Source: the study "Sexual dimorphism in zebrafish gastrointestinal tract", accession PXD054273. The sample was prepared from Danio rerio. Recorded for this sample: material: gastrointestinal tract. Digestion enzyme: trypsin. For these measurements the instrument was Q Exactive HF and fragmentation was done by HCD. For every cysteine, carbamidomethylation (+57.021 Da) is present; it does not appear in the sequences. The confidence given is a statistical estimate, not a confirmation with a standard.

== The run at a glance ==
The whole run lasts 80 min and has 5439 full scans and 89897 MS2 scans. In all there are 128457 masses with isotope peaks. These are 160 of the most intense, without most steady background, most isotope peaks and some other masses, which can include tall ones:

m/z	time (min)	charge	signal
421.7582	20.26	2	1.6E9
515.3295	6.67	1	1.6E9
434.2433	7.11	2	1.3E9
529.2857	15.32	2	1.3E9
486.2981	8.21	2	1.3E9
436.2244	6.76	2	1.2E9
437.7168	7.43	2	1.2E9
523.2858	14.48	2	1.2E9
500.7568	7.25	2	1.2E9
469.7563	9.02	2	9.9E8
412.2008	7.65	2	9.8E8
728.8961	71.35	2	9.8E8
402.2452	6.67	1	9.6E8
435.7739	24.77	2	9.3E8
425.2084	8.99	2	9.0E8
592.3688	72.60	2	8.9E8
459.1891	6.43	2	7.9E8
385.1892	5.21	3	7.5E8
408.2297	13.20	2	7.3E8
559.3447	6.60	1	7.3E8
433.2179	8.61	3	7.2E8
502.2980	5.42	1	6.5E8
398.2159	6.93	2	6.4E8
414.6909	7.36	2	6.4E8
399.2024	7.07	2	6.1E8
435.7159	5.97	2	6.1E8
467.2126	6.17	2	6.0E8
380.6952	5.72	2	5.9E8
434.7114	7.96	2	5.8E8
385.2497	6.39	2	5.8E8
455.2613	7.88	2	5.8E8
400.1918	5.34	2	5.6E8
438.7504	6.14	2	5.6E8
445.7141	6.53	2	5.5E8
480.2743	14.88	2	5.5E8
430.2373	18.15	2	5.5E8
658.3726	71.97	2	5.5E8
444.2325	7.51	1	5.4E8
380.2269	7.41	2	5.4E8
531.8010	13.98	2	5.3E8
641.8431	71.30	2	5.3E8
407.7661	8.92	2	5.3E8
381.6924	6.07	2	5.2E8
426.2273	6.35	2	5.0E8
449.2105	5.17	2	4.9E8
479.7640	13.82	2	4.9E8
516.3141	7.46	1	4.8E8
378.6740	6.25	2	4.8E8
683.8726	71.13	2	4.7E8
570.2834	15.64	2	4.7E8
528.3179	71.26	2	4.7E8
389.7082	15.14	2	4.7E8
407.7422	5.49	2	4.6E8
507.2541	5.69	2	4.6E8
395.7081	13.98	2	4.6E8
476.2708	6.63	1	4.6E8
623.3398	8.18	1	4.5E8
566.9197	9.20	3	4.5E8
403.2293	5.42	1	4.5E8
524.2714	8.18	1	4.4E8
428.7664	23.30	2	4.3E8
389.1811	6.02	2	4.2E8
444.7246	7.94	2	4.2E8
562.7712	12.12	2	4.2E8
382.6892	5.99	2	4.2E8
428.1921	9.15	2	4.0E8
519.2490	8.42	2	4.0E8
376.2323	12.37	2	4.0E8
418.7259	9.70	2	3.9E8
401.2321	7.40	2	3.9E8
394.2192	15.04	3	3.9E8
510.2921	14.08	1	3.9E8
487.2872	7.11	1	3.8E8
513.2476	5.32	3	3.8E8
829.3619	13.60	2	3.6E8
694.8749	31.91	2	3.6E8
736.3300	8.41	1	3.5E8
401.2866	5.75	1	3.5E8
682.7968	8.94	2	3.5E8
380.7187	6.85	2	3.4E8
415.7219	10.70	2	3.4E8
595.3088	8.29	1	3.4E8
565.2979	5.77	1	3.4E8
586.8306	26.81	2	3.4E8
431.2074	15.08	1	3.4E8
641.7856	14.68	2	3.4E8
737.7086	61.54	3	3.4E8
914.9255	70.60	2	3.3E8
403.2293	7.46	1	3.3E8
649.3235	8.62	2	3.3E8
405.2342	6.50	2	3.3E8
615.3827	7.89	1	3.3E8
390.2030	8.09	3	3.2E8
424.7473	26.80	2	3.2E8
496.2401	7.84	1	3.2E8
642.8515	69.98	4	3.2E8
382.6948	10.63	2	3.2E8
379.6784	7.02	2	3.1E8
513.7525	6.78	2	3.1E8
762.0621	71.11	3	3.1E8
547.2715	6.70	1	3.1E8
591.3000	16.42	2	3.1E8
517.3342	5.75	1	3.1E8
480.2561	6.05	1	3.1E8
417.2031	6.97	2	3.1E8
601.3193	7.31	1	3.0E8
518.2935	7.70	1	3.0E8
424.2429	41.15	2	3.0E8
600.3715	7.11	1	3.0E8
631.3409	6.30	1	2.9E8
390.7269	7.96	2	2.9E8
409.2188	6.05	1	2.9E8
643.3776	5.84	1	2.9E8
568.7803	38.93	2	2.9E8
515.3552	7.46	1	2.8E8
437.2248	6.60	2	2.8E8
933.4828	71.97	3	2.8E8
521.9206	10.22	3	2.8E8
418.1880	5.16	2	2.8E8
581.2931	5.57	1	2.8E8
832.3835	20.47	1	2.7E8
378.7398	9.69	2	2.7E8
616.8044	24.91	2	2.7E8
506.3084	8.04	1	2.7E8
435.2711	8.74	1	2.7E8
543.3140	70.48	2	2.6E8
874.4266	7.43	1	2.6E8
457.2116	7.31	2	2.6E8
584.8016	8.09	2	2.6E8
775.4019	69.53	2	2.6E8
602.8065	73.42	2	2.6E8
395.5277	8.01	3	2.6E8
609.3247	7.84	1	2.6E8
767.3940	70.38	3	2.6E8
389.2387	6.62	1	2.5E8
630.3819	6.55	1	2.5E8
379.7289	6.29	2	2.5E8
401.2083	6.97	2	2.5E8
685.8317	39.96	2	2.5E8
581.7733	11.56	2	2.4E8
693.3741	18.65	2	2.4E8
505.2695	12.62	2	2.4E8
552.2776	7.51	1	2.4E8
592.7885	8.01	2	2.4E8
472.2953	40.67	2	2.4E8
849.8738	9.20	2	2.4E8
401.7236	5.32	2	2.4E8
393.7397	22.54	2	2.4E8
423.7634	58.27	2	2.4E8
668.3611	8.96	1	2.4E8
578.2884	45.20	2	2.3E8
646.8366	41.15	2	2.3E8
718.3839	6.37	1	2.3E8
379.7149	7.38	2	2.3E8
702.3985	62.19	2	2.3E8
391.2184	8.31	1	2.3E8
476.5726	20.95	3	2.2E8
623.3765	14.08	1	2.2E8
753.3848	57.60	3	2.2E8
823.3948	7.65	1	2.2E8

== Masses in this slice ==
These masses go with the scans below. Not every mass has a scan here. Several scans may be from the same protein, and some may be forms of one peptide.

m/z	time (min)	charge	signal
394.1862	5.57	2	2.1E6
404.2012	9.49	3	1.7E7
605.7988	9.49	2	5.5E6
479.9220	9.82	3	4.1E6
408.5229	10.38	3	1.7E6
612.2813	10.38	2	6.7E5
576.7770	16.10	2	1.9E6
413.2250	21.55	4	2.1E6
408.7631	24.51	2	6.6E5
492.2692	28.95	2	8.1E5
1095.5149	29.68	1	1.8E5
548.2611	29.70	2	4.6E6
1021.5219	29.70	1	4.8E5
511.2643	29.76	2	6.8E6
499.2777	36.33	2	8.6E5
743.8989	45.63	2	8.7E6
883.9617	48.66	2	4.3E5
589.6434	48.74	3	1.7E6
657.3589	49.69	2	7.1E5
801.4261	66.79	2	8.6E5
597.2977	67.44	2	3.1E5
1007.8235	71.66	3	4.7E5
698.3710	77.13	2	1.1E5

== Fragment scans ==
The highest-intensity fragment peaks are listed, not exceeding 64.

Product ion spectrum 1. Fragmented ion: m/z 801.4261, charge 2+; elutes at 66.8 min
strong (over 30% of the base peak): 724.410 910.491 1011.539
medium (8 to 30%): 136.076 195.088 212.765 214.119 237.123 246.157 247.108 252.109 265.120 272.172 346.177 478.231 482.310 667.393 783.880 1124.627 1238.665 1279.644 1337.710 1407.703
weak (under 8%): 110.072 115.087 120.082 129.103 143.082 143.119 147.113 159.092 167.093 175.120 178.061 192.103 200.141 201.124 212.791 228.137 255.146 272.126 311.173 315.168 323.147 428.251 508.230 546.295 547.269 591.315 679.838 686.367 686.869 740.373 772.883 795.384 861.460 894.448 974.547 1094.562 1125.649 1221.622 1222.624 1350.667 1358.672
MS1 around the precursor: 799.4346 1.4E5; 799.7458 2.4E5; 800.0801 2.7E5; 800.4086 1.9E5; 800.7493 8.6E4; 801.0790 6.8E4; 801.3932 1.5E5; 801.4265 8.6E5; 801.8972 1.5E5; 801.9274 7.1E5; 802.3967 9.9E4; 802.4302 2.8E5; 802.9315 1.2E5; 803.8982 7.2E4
Explained peaks:
* 175.120 = y1
* 272.172 = y2
* 482.310 = y4
* 667.393 = y6
* 724.410 = y7
* 910.491 = y8
* 1011.539 = y9
* 1124.627 = y10
* 1238.665 = y11
* 265.120 = b2
* 478.231 = b4
* 591.315 = b5
* 255.146 = y2-17
* 247.108 = b2-18
* 346.177 = b3-18
* 237.123 = a2
* 200.141 = int NI-28
* 201.124 = int TV
* 214.119 = int VN
* 228.137 = int NI
* 315.168 = int TVN
* 428.251 = int TVNI
* 136.076 = Imm-Y
* 159.092 = Imm-W
Likeliest peptide: YTVNITWGGQPIPR (prob. 99%)

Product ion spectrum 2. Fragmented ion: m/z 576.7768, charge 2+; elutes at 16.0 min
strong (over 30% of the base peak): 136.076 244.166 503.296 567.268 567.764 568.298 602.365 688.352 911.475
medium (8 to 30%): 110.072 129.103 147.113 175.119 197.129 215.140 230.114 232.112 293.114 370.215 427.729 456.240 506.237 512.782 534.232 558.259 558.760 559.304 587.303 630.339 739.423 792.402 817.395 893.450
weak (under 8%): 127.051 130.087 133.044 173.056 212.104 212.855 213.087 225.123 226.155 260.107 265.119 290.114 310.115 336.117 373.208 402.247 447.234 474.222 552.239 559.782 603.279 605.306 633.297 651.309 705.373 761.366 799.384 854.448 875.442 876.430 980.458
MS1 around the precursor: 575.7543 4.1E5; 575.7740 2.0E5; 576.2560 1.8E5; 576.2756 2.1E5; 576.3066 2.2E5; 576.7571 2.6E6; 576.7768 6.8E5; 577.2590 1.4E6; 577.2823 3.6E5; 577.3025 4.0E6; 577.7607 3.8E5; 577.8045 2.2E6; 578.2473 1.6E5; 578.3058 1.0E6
Explained peaks:
* 147.113 = y1
* 552.239 = y4
* 129.103 = y1-18
* 130.087 = y1-17
* 534.232 = y4-18
* 567.764 = precursor-18^2
Likeliest peptide: KETLEM(+15.99)EEK (prob. 30%)
Apparently also in the isolation window: GDYETIDDPK/2 at m/z 576.76, with b2 173.056, y2 244.166, b3 336.117, y4 474.222, y5 587.303, y6 688.352, y7 817.395, y8 980.458

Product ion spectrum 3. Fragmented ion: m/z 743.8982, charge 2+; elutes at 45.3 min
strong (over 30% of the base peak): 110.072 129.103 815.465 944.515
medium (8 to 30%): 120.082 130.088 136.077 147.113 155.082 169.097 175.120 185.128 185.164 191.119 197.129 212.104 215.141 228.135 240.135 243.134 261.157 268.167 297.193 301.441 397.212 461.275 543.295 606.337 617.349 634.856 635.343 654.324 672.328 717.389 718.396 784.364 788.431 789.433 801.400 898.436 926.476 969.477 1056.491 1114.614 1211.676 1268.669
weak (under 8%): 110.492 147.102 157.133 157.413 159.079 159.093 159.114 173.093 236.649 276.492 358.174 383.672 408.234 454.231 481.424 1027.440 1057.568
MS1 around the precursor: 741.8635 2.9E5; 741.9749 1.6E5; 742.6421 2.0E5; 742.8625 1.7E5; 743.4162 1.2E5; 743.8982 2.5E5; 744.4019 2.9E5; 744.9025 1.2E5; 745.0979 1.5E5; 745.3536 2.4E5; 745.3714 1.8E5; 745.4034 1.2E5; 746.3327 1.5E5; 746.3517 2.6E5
Explained peaks:
* 147.113 = y1
* 261.157 = y2
* 461.275 = y4
* 617.349 = y6
* 718.396 = y7
* 815.465 = y8
* 408.234 = y8^2
* 944.515 = y9
* 1057.568 = y10
* 1114.614 = y11
* 1211.676 = y12
* 606.337 = y12^2
* 1268.669 = y13
* 634.856 = y13^2
* 543.295 = b6
* 672.328 = b7
* 129.103 = y1-18
* 130.088 = y1-17
* 926.476 = y9-18
* 654.324 = b7-18
* 191.119 = a2
* 155.082 = int GP
* 159.079 = int TG
* 212.104 = int GPG
* 215.141 = int LE-28
* 243.134 = int LE
* 268.167 = int PGL
* 397.212 = int PGLE
* 120.082 = Imm-F
Likeliest peptide: AFGPGLEPTGVTVNK (prob. 99%)

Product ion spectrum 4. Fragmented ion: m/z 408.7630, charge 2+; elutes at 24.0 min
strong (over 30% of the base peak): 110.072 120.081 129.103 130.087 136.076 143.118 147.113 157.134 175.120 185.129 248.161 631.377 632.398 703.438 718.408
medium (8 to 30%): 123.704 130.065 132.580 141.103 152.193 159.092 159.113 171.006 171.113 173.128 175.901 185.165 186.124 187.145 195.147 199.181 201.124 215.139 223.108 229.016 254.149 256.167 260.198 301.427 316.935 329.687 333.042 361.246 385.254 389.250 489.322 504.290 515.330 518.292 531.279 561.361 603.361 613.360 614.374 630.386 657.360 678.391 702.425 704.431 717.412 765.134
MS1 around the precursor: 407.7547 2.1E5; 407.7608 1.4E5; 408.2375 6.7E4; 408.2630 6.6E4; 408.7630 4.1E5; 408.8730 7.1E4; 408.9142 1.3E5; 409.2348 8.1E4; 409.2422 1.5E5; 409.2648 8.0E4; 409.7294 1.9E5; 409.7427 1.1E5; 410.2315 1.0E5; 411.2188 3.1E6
Explained peaks:
* 147.113 = y1
* 248.161 = y2
* 361.246 = y3
* 561.361 = y5
* 632.398 = y6
* 703.438 = y7
* 185.129 = b2
* 256.167 = b3
* 129.103 = y1-18
* 130.087 = y1-17
* 157.134 = a2
Likeliest peptide: LAASLLTK (prob. 99%)

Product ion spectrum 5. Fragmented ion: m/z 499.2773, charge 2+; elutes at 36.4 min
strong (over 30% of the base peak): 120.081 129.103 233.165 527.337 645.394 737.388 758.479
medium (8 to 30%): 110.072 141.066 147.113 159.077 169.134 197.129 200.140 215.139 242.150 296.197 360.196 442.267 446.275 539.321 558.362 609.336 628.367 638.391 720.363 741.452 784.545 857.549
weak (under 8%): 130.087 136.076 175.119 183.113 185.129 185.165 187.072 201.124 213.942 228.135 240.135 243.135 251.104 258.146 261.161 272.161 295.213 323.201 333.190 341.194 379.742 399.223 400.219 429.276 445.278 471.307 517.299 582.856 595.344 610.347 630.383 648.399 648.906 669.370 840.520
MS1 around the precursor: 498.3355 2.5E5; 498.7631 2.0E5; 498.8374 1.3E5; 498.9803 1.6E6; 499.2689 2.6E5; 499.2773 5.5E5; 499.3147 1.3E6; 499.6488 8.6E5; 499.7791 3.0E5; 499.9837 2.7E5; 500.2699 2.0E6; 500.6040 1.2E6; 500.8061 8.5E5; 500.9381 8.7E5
Explained peaks:
* 175.119 = y1
* 333.190 = y3
* 446.275 = y4
* 609.336 = y5
* 737.388 = y6
* 261.161 = b2
* 720.363 = y6-17
* 360.196 = y6-18^2
* 233.165 = a2
* 272.161 = int LAS
* 120.081 = Imm-F
* 136.076 = Imm-Y
Likeliest peptide: FIQYLASR (prob. 99%)

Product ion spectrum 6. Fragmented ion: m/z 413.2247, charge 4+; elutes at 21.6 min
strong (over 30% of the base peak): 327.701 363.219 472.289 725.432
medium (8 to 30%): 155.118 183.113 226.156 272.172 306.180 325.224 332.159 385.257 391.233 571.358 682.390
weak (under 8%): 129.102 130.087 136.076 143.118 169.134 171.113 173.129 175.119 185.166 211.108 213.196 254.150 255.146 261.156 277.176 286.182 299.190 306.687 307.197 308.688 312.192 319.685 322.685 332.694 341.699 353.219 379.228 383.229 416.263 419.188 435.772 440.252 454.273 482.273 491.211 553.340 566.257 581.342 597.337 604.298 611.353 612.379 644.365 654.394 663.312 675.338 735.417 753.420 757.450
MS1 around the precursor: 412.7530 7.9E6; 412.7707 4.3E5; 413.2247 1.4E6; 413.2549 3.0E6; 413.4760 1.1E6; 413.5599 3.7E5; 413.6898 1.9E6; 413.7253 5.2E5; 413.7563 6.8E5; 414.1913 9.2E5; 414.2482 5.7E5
Explained peaks: none
Likeliest peptide: none found

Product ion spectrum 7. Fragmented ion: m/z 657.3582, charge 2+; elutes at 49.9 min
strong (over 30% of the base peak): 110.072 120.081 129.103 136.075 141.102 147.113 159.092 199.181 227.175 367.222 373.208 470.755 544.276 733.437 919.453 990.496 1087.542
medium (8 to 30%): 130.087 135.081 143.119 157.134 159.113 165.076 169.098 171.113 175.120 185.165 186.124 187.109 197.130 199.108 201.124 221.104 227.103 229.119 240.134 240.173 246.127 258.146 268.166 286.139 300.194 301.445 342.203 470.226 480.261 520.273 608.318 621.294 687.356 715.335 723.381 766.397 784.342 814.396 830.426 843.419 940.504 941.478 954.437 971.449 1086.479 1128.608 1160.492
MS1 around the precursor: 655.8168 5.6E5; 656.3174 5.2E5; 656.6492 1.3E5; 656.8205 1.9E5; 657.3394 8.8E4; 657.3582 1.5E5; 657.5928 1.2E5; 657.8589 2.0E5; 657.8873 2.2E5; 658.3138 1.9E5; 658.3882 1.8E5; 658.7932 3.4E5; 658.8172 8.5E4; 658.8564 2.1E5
Explained peaks:
* 147.113 = y1
* 373.208 = y3
* 520.273 = y4
* 919.453 = y8
* 990.496 = y9
* 1087.542 = y10
* 544.276 = y10^2
* 227.175 = b2
* 129.103 = y1-18
* 130.087 = y1-17
* 258.146 = y2-18
* 199.181 = a2
* 240.134 = int PAA
* 120.081 = Imm-F
Likeliest peptide: ILPAANDVFPEK (prob. 99%)

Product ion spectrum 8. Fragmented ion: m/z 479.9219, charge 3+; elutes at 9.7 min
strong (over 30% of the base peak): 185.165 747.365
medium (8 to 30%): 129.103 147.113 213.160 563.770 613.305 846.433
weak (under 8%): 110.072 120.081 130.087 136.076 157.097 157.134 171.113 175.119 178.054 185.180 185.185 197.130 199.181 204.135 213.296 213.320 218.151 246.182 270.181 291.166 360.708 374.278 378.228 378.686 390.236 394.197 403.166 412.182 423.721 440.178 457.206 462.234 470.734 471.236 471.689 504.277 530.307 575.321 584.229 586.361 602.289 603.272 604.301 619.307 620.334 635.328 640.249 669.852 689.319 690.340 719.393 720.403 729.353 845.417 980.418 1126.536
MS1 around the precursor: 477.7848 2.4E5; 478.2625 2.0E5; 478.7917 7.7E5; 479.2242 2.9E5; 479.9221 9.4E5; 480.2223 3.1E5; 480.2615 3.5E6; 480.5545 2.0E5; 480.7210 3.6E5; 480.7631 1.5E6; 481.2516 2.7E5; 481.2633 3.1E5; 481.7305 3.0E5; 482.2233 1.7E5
Explained peaks:
* 147.113 = y1
* 246.182 = y2
* 374.278 = y3
* 586.361 = y5
* 470.734 = y8^2
* 1126.536 = y10
* 563.770 = y10^2
* 613.305 = y11^2
* 669.852 = y12^2
* 213.160 = b2
* 129.103 = y1-18
* 130.087 = y1-17
* 604.301 = y11-18^2
* 185.165 = a2
* 110.072 = Imm-H
Likeliest peptide: VLVGEGCHPDKVK (prob. 99%)
Apparently also in the isolation window: IGVSNEPSR/2 at m/z 479.75, with b2 171.113, y1 175.119, b3 270.181, y5 602.289, y6 689.319, y8 845.417

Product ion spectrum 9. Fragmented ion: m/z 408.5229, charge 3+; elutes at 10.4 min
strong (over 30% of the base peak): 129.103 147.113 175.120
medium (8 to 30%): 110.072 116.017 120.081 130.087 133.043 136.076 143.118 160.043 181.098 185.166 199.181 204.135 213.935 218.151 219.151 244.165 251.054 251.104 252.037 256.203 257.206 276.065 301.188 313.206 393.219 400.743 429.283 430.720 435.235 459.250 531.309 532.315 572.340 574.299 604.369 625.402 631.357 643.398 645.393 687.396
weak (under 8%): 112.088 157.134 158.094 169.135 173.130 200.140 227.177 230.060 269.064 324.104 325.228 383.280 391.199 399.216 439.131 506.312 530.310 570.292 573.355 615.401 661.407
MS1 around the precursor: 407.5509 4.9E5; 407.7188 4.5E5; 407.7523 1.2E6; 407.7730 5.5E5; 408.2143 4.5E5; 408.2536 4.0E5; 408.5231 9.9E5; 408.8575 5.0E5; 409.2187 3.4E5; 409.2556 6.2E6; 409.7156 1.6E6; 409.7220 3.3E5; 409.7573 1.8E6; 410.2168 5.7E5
Explained peaks:
* 147.113 = y1
* 204.135 = y2
* 301.188 = y3
* 429.283 = y4
* 625.402 = y6
* 313.206 = y6^2
* 393.219 = y7^2
* 276.065 = b2
* 439.131 = b3
* 129.103 = y1-18
* 130.087 = y1-17
* 133.043 = a1
* 136.076 = Imm-Y
Likeliest peptide: CDYCPVKPGK (prob. 99%)

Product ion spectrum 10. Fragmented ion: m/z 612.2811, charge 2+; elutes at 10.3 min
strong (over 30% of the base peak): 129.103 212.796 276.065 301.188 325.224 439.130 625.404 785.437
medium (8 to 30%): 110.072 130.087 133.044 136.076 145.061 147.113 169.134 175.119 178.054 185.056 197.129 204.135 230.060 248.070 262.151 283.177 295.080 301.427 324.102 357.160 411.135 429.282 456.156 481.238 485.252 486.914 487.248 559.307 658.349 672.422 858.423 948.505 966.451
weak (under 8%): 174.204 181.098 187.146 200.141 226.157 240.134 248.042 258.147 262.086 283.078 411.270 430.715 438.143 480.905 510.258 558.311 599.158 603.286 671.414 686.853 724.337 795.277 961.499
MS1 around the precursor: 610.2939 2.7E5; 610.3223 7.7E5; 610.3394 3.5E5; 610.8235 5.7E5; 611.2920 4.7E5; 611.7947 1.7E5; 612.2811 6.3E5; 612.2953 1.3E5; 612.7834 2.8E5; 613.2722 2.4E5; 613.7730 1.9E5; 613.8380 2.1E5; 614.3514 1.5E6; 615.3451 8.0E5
Same neutral mass as scan 9, at another charge and at about the same time. Shared peaks include scan 9's b2, b3, y1, y2, y3, y4 and y6.
Explained peaks:
* 147.113 = y1
* 204.135 = y2
* 301.188 = y3
* 429.282 = y4
* 625.404 = y6
* 785.437 = y7
* 948.505 = y8
* 276.065 = b2
* 439.130 = b3
* 599.158 = b4
* 795.277 = b6
* 129.103 = y1-18
* 130.087 = y1-17
* 283.177 = y3-18
* 411.270 = y4-18
* 133.044 = a1
* 248.070 = a2
* 411.135 = a3
* 169.134 = int PV-28
* 197.129 = int PV
* 226.157 = int KP
* 324.102 = int YC
* 325.224 = int PVK
* 357.160 = int CPV
* 485.252 = int CPVK
* 136.076 = Imm-Y
Likeliest peptide: CDYCPVKPGK (prob. 99%)

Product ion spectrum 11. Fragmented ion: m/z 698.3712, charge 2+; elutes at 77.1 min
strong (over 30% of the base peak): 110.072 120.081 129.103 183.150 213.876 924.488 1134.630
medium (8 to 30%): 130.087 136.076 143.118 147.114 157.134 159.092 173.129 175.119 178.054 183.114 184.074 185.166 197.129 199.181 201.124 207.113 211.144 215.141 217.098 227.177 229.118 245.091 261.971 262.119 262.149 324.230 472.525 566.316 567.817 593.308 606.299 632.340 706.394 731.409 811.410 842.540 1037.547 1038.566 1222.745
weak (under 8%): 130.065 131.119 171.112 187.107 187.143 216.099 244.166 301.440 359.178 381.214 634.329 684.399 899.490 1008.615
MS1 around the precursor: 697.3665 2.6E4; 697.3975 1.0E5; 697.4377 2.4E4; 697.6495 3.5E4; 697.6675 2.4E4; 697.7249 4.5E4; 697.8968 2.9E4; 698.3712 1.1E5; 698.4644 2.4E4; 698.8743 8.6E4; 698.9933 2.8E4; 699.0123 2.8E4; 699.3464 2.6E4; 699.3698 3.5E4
Explained peaks:
* 147.114 = y1
* 381.214 = y3
* 811.410 = y7
* 924.488 = y8
* 1134.630 = y10
* 567.817 = y10^2
* 262.119 = b2
* 359.178 = b3
* 129.103 = y1-18
* 130.087 = y1-17
* 245.091 = b2-17
* 324.230 = int PIL
* 120.081 = Imm-F
Likeliest peptide: FNPILDMLASFK (prob. 99%)

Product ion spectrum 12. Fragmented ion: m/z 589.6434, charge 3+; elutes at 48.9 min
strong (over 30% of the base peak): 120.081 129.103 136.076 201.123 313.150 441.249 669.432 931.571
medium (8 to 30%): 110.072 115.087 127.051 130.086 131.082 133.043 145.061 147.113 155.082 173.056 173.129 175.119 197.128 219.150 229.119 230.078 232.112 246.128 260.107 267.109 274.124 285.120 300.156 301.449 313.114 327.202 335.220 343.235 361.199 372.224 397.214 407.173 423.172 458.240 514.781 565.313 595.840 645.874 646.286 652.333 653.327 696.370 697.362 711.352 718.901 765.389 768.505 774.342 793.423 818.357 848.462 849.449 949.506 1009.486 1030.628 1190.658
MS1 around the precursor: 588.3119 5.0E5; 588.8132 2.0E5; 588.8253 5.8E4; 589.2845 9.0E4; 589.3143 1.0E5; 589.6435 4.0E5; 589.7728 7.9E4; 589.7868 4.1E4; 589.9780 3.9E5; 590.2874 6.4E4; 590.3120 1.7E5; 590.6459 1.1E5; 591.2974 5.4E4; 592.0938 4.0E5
Explained peaks:
* 147.113 = y1
* 343.235 = y3
* 669.432 = y6
* 335.220 = y6^2
* 768.505 = y7
* 931.571 = y8
* 1030.628 = y9
* 1190.658 = y10
* 595.840 = y10^2
* 718.901 = y12^2
* 173.056 = b2
* 230.078 = b3
* 129.103 = y1-18
* 130.086 = y1-17
* 313.114 = b4-18
* 818.357 = b8-18
* 145.061 = a2
* 327.202 = int PTK
* 407.173 = int FVC
* 423.172 = int CVY
* 120.081 = Imm-F
* 133.043 = Imm-C(cam)
* 136.076 = Imm-Y
Likeliest peptide: GDGTFVCVYVPTKPVK (prob. 99%)

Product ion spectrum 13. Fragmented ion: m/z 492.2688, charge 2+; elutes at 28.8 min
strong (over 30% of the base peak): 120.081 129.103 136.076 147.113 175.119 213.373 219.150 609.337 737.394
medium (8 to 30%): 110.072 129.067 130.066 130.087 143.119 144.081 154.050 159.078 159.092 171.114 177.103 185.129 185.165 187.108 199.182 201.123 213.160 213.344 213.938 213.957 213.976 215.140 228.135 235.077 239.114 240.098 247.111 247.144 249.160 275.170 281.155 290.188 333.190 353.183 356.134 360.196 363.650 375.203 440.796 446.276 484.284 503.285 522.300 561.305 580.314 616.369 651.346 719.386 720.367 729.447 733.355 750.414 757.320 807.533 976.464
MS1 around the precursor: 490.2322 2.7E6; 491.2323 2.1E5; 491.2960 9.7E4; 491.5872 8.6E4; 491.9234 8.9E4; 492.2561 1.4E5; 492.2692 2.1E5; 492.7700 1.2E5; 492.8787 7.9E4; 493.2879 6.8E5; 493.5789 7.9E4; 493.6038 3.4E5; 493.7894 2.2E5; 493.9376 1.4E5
Explained peaks:
* 175.119 = y1
* 333.190 = y3
* 446.276 = y4
* 609.337 = y5
* 737.394 = y6
* 247.144 = b2
* 375.203 = b3
* 651.346 = b5
* 719.386 = y6-18
* 720.367 = y6-17
* 360.196 = y6-18^2
* 219.150 = a2
* 120.081 = Imm-F
* 136.076 = Imm-Y
Likeliest peptide: FVQYLASR (prob. 99%)

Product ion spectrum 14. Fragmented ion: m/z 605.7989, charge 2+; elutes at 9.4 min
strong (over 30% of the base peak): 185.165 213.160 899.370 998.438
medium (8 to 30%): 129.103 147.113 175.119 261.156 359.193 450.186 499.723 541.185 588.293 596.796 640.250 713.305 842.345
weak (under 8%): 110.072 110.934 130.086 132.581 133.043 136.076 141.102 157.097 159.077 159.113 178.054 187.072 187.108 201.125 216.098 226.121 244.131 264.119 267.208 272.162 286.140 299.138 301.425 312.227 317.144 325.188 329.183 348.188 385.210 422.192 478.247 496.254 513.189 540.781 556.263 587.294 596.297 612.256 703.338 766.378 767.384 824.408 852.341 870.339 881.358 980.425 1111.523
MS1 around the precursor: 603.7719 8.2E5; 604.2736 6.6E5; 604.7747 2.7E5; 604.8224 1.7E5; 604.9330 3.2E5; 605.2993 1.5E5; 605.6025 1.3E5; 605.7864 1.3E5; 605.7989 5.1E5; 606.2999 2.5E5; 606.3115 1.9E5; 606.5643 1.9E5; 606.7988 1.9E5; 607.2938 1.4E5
Against scan 8, the neutral mass is about 227.16 Da lighter. Shared peaks include that scan's b2 and y1. Moved by the same mass, divided by the ion's charge: scan 8's y5 to 359.193 (y3 here), y10 to 899.370 (y8 here), y10^2 to 450.186 (y8^2 here), y11^2 to 499.723 (y9^2 here), y12^2 to 556.263 (y10^2 here).
Explained peaks:
* 147.113 = y1
* 359.193 = y3
* 496.254 = y4
* 713.305 = y6
* 842.345 = y7
* 899.370 = y8
* 450.186 = y8^2
* 998.438 = y9
* 499.723 = y9^2
* 1111.523 = y10
* 556.263 = y10^2
* 213.160 = b2
* 312.227 = b3
* 129.103 = y1-18
* 130.086 = y1-17
* 244.131 = y2-18
* 478.247 = y4-18
* 881.358 = y8-18
* 980.425 = y9-18
* 185.165 = a2
* 596.796 = precursor-18^2
* 157.097 = int VG
* 159.077 = int GE-28
* 187.072 = int GE
* 286.140 = int VGE
* 110.072 = Imm-H
* 133.043 = Imm-C(cam)
Likeliest peptide: VLVGEGCHPDK (prob. 99%)

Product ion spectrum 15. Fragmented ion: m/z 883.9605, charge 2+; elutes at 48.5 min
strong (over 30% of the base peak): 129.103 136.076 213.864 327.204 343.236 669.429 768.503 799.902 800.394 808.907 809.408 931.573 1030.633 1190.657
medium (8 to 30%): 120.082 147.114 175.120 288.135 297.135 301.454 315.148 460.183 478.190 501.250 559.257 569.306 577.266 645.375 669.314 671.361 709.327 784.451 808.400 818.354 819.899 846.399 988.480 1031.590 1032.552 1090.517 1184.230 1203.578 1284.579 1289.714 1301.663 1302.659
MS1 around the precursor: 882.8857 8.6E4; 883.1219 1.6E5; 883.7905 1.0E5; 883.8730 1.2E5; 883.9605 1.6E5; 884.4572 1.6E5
The same neutral mass as scan 12, in a different charge state and at about the same time. Recurring here: scan 12's y1, y3, y6, y7, y8, y9 and y10.
Explained peaks:
* 147.114 = y1
* 343.236 = y3
* 669.429 = y6
* 768.503 = y7
* 931.573 = y8
* 1030.633 = y9
* 1190.657 = y10
* 1289.714 = y11
* 645.375 = y11^2
* 478.190 = b5
* 577.266 = b6
* 129.103 = y1-18
* 460.183 = b5-18
* 559.257 = b6-18
* 818.354 = b8-18
* 327.204 = int PTK
* 120.082 = Imm-F
* 136.076 = Imm-Y
Likeliest peptide: GDGTFVCVYVPTKPVK (prob. 99%)

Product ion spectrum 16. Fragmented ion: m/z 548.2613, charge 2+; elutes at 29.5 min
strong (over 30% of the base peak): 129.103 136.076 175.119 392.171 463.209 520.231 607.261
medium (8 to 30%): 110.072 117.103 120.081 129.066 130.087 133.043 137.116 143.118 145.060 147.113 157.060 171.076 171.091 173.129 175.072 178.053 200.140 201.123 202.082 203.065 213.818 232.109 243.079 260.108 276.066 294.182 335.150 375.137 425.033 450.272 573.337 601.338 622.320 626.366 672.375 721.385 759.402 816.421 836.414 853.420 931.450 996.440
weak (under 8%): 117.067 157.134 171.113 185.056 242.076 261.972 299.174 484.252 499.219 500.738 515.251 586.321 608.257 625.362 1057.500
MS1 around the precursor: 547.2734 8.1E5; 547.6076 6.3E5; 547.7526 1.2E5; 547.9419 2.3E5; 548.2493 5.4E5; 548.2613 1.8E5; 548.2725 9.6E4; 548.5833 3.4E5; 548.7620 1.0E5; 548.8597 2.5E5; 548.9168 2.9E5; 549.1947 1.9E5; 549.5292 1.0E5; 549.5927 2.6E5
Explained peaks:
* 147.113 = y1
* 294.182 = y2
* 450.272 = y4
* 622.320 = y6
* 721.385 = y7
* 836.414 = y8
* 996.440 = y9
* 260.108 = b2
* 375.137 = b3
* 129.103 = y1-18
* 130.087 = y1-17
* 232.109 = a2
* 120.081 = Imm-F
* 133.043 = Imm-C(cam)
Likeliest peptide: VCDVGDGVFK (prob. 99%)

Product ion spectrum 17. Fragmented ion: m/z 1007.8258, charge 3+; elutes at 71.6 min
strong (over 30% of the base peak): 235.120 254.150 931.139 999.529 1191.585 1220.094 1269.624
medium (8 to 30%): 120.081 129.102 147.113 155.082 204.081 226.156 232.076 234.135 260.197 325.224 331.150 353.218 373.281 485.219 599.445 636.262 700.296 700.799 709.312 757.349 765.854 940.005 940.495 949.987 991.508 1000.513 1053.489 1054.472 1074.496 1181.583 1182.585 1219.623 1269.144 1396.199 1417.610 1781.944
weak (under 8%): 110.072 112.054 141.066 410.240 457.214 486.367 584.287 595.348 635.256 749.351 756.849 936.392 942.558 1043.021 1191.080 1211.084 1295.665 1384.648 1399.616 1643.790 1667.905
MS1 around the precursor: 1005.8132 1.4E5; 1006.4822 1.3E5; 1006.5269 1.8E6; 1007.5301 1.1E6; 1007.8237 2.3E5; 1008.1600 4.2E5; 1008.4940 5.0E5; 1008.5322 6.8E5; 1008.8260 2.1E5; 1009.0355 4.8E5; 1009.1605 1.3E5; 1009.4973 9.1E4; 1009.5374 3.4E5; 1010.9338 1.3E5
Explained peaks:
* 147.113 = y1
* 595.348 = y5
* 1053.489 = y9
* 1181.583 = y10
* 1191.080 = y21^2
* 232.076 = b2
* 485.219 = b5
* 584.287 = b6
* 129.102 = y1-18
* 1211.084 = y22-17^2
* 204.081 = a2
* 120.081 = Imm-F
* 1182.585 = y10 13C
Likeliest peptide: CAPGVVGPAEADIDFDIIKNDNDTFTVK (prob. 90%)
Apparently also in the isolation window: HPNYNSFTINNDILLIK/2 at m/z 1008.53, with b2 235.120, y2 260.197, y3 373.281, y4 486.367, y8 942.558, b9 1074.496, b12 1417.610, b14 1643.790, y14 1667.905, y15 1781.944

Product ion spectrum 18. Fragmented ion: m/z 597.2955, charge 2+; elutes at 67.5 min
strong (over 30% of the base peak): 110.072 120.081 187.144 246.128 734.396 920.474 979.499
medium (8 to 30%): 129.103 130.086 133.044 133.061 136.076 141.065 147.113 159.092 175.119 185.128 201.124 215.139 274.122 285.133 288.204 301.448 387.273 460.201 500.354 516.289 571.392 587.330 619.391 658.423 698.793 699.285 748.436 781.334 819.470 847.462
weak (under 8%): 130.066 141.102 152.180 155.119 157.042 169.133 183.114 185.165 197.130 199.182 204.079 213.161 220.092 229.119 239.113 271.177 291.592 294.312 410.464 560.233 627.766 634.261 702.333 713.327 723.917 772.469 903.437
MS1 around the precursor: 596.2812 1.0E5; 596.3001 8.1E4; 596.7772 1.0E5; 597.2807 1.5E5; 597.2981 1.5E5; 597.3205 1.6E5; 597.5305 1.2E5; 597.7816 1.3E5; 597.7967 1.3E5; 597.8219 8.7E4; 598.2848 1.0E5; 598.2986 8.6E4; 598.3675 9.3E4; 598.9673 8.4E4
Explained peaks:
* 175.119 = y1
* 516.289 = y4
* 587.330 = y5
* 734.396 = y6
* 920.474 = y7
* 274.122 = b2
* 460.201 = b3
* 133.044 = a1
* 246.128 = a2
* 120.081 = Imm-F
* 159.092 = Imm-W
Likeliest peptide: CIWFALNNR (prob. 65%)

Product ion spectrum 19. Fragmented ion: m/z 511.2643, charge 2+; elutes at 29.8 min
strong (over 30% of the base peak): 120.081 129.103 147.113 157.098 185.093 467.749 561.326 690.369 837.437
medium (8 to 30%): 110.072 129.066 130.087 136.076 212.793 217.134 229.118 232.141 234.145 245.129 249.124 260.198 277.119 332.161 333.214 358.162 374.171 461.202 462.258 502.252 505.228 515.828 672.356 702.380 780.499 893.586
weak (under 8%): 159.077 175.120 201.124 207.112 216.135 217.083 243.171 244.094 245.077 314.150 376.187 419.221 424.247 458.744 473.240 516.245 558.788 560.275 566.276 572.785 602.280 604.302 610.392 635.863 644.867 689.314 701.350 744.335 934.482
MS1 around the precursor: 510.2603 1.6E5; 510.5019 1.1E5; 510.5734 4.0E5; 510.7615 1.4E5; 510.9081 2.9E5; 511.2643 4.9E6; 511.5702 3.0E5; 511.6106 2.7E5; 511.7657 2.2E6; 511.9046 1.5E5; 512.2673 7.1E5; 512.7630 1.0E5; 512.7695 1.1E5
Explained peaks:
* 147.113 = y1
* 234.145 = y2
* 333.214 = y3
* 462.258 = y4
* 561.326 = y5
* 690.369 = y6
* 837.437 = y7
* 419.221 = y7^2
* 934.482 = y8
* 467.749 = y8^2
* 185.093 = b2
* 332.161 = b3
* 461.202 = b4
* 560.275 = b5
* 689.314 = b6
* 129.103 = y1-18
* 130.087 = y1-17
* 216.135 = y2-18
* 672.356 = y6-18
* 458.744 = y8-18^2
* 314.150 = b3-18
* 157.098 = a2
* 201.124 = int EV-28
* 217.134 = int PF-28
* 229.118 = int EV
* 245.129 = int PF
* 249.124 = int FE-28
* 277.119 = int FE
* 358.162 = int EVE
* 374.171 = int PFE
* 376.187 = int FEV
* 473.240 = int PFEV
* 505.228 = int FEVE
* 602.280 = int PFEVE
* 701.350 = int PFEVEV
* 120.081 = Imm-F
Likeliest peptide: SPFEVEVSK (prob. 99%)

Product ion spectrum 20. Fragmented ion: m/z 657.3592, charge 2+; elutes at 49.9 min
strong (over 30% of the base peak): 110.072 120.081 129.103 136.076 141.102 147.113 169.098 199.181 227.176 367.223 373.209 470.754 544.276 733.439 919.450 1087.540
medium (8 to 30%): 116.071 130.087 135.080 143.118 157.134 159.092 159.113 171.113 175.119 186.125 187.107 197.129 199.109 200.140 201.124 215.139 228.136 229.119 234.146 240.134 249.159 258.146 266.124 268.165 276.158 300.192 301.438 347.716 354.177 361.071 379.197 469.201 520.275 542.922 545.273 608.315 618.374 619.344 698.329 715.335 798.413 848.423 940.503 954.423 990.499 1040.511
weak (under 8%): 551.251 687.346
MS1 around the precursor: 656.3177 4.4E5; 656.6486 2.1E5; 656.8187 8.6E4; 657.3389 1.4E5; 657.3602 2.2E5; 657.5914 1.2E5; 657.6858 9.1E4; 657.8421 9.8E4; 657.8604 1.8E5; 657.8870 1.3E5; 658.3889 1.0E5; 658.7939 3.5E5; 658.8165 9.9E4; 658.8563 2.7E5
Same precursor as scan 7 and at about the same time. Recurring here: scan 7's b2, y1, y3, y4, y8, y9, y10 and y10^2.
Explained peaks:
* 147.113 = y1
* 276.158 = y2
* 373.209 = y3
* 520.275 = y4
* 619.344 = y5
* 848.423 = y7
* 919.450 = y8
* 990.499 = y9
* 1087.540 = y10
* 544.276 = y10^2
* 227.176 = b2
* 129.103 = y1-18
* 130.087 = y1-17
* 258.146 = y2-18
* 199.181 = a2
* 240.134 = int PAA
* 354.177 = int PAAN
* 120.081 = Imm-F
Likeliest peptide: ILPAANDVFPEK (prob. 99%)

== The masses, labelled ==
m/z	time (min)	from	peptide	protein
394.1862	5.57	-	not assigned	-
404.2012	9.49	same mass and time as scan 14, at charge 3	VLVGEGCHPDK	flnca
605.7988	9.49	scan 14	VLVGEGCHPDK	flnca
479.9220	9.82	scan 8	VLVGEGCHPDKVK	flnca
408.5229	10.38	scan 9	CDYCPVKPGK	flnca
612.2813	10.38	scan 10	CDYCPVKPGK	flnca
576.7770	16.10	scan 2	KETLEM(+15.99)EEK (only a guess)	slc15a1a, if the peptide is right
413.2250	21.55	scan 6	not assigned	-
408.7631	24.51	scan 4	LAASLLTK	phkb
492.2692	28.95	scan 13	FVQYLASR	a variant or close relative of picalmb
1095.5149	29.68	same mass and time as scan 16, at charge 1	VCDVGDGVFK	flnca
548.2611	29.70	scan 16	VCDVGDGVFK	flnca
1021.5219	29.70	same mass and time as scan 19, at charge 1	SPFEVEVSK	flnca
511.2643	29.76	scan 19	SPFEVEVSK	flnca
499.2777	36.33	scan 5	FIQYLASR	picalmb
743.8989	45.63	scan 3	AFGPGLEPTGVTVNK	flnca
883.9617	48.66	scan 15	GDGTFVCVYVPTKPVK	flnca
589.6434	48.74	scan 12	GDGTFVCVYVPTKPVK	flnca
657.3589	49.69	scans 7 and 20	ILPAANDVFPEK	flnca
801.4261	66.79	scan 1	YTVNITWGGQPIPR	flnca
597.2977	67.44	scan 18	CIWFALNNR (uncertain)	slc15a1a, if the peptide is right
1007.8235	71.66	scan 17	CAPGVVGPAEADIDFDIIKNDNDTFTVK	flnca
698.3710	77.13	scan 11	FNPILDMLASFK	phkb

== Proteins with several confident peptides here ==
- Scans 1, 3, 7, 8, 9, 10, 12, 14, 15, 16, 17, 19 and 20: 10 peptides of Filamin-C isoform X1 (flnca, A0AC58IZ27). These scans cover residues 550-592, 683-694, 697-711, 747-762, 781-793 and 830-857 of its 2720 residues.
- Scans 4 and 11: 2 peptides of Phosphorylase b kinase regulatory subunit (phkb, F1Q6F0). These scans cover residues 626-637 and 778-785 of its 1087 residues.
- Scans 5 and 13: 2 peptides of Phosphatidylinositol-binding clathrin assembly protein (picalmb, A0A8M6Z9M1) or of its close relatives.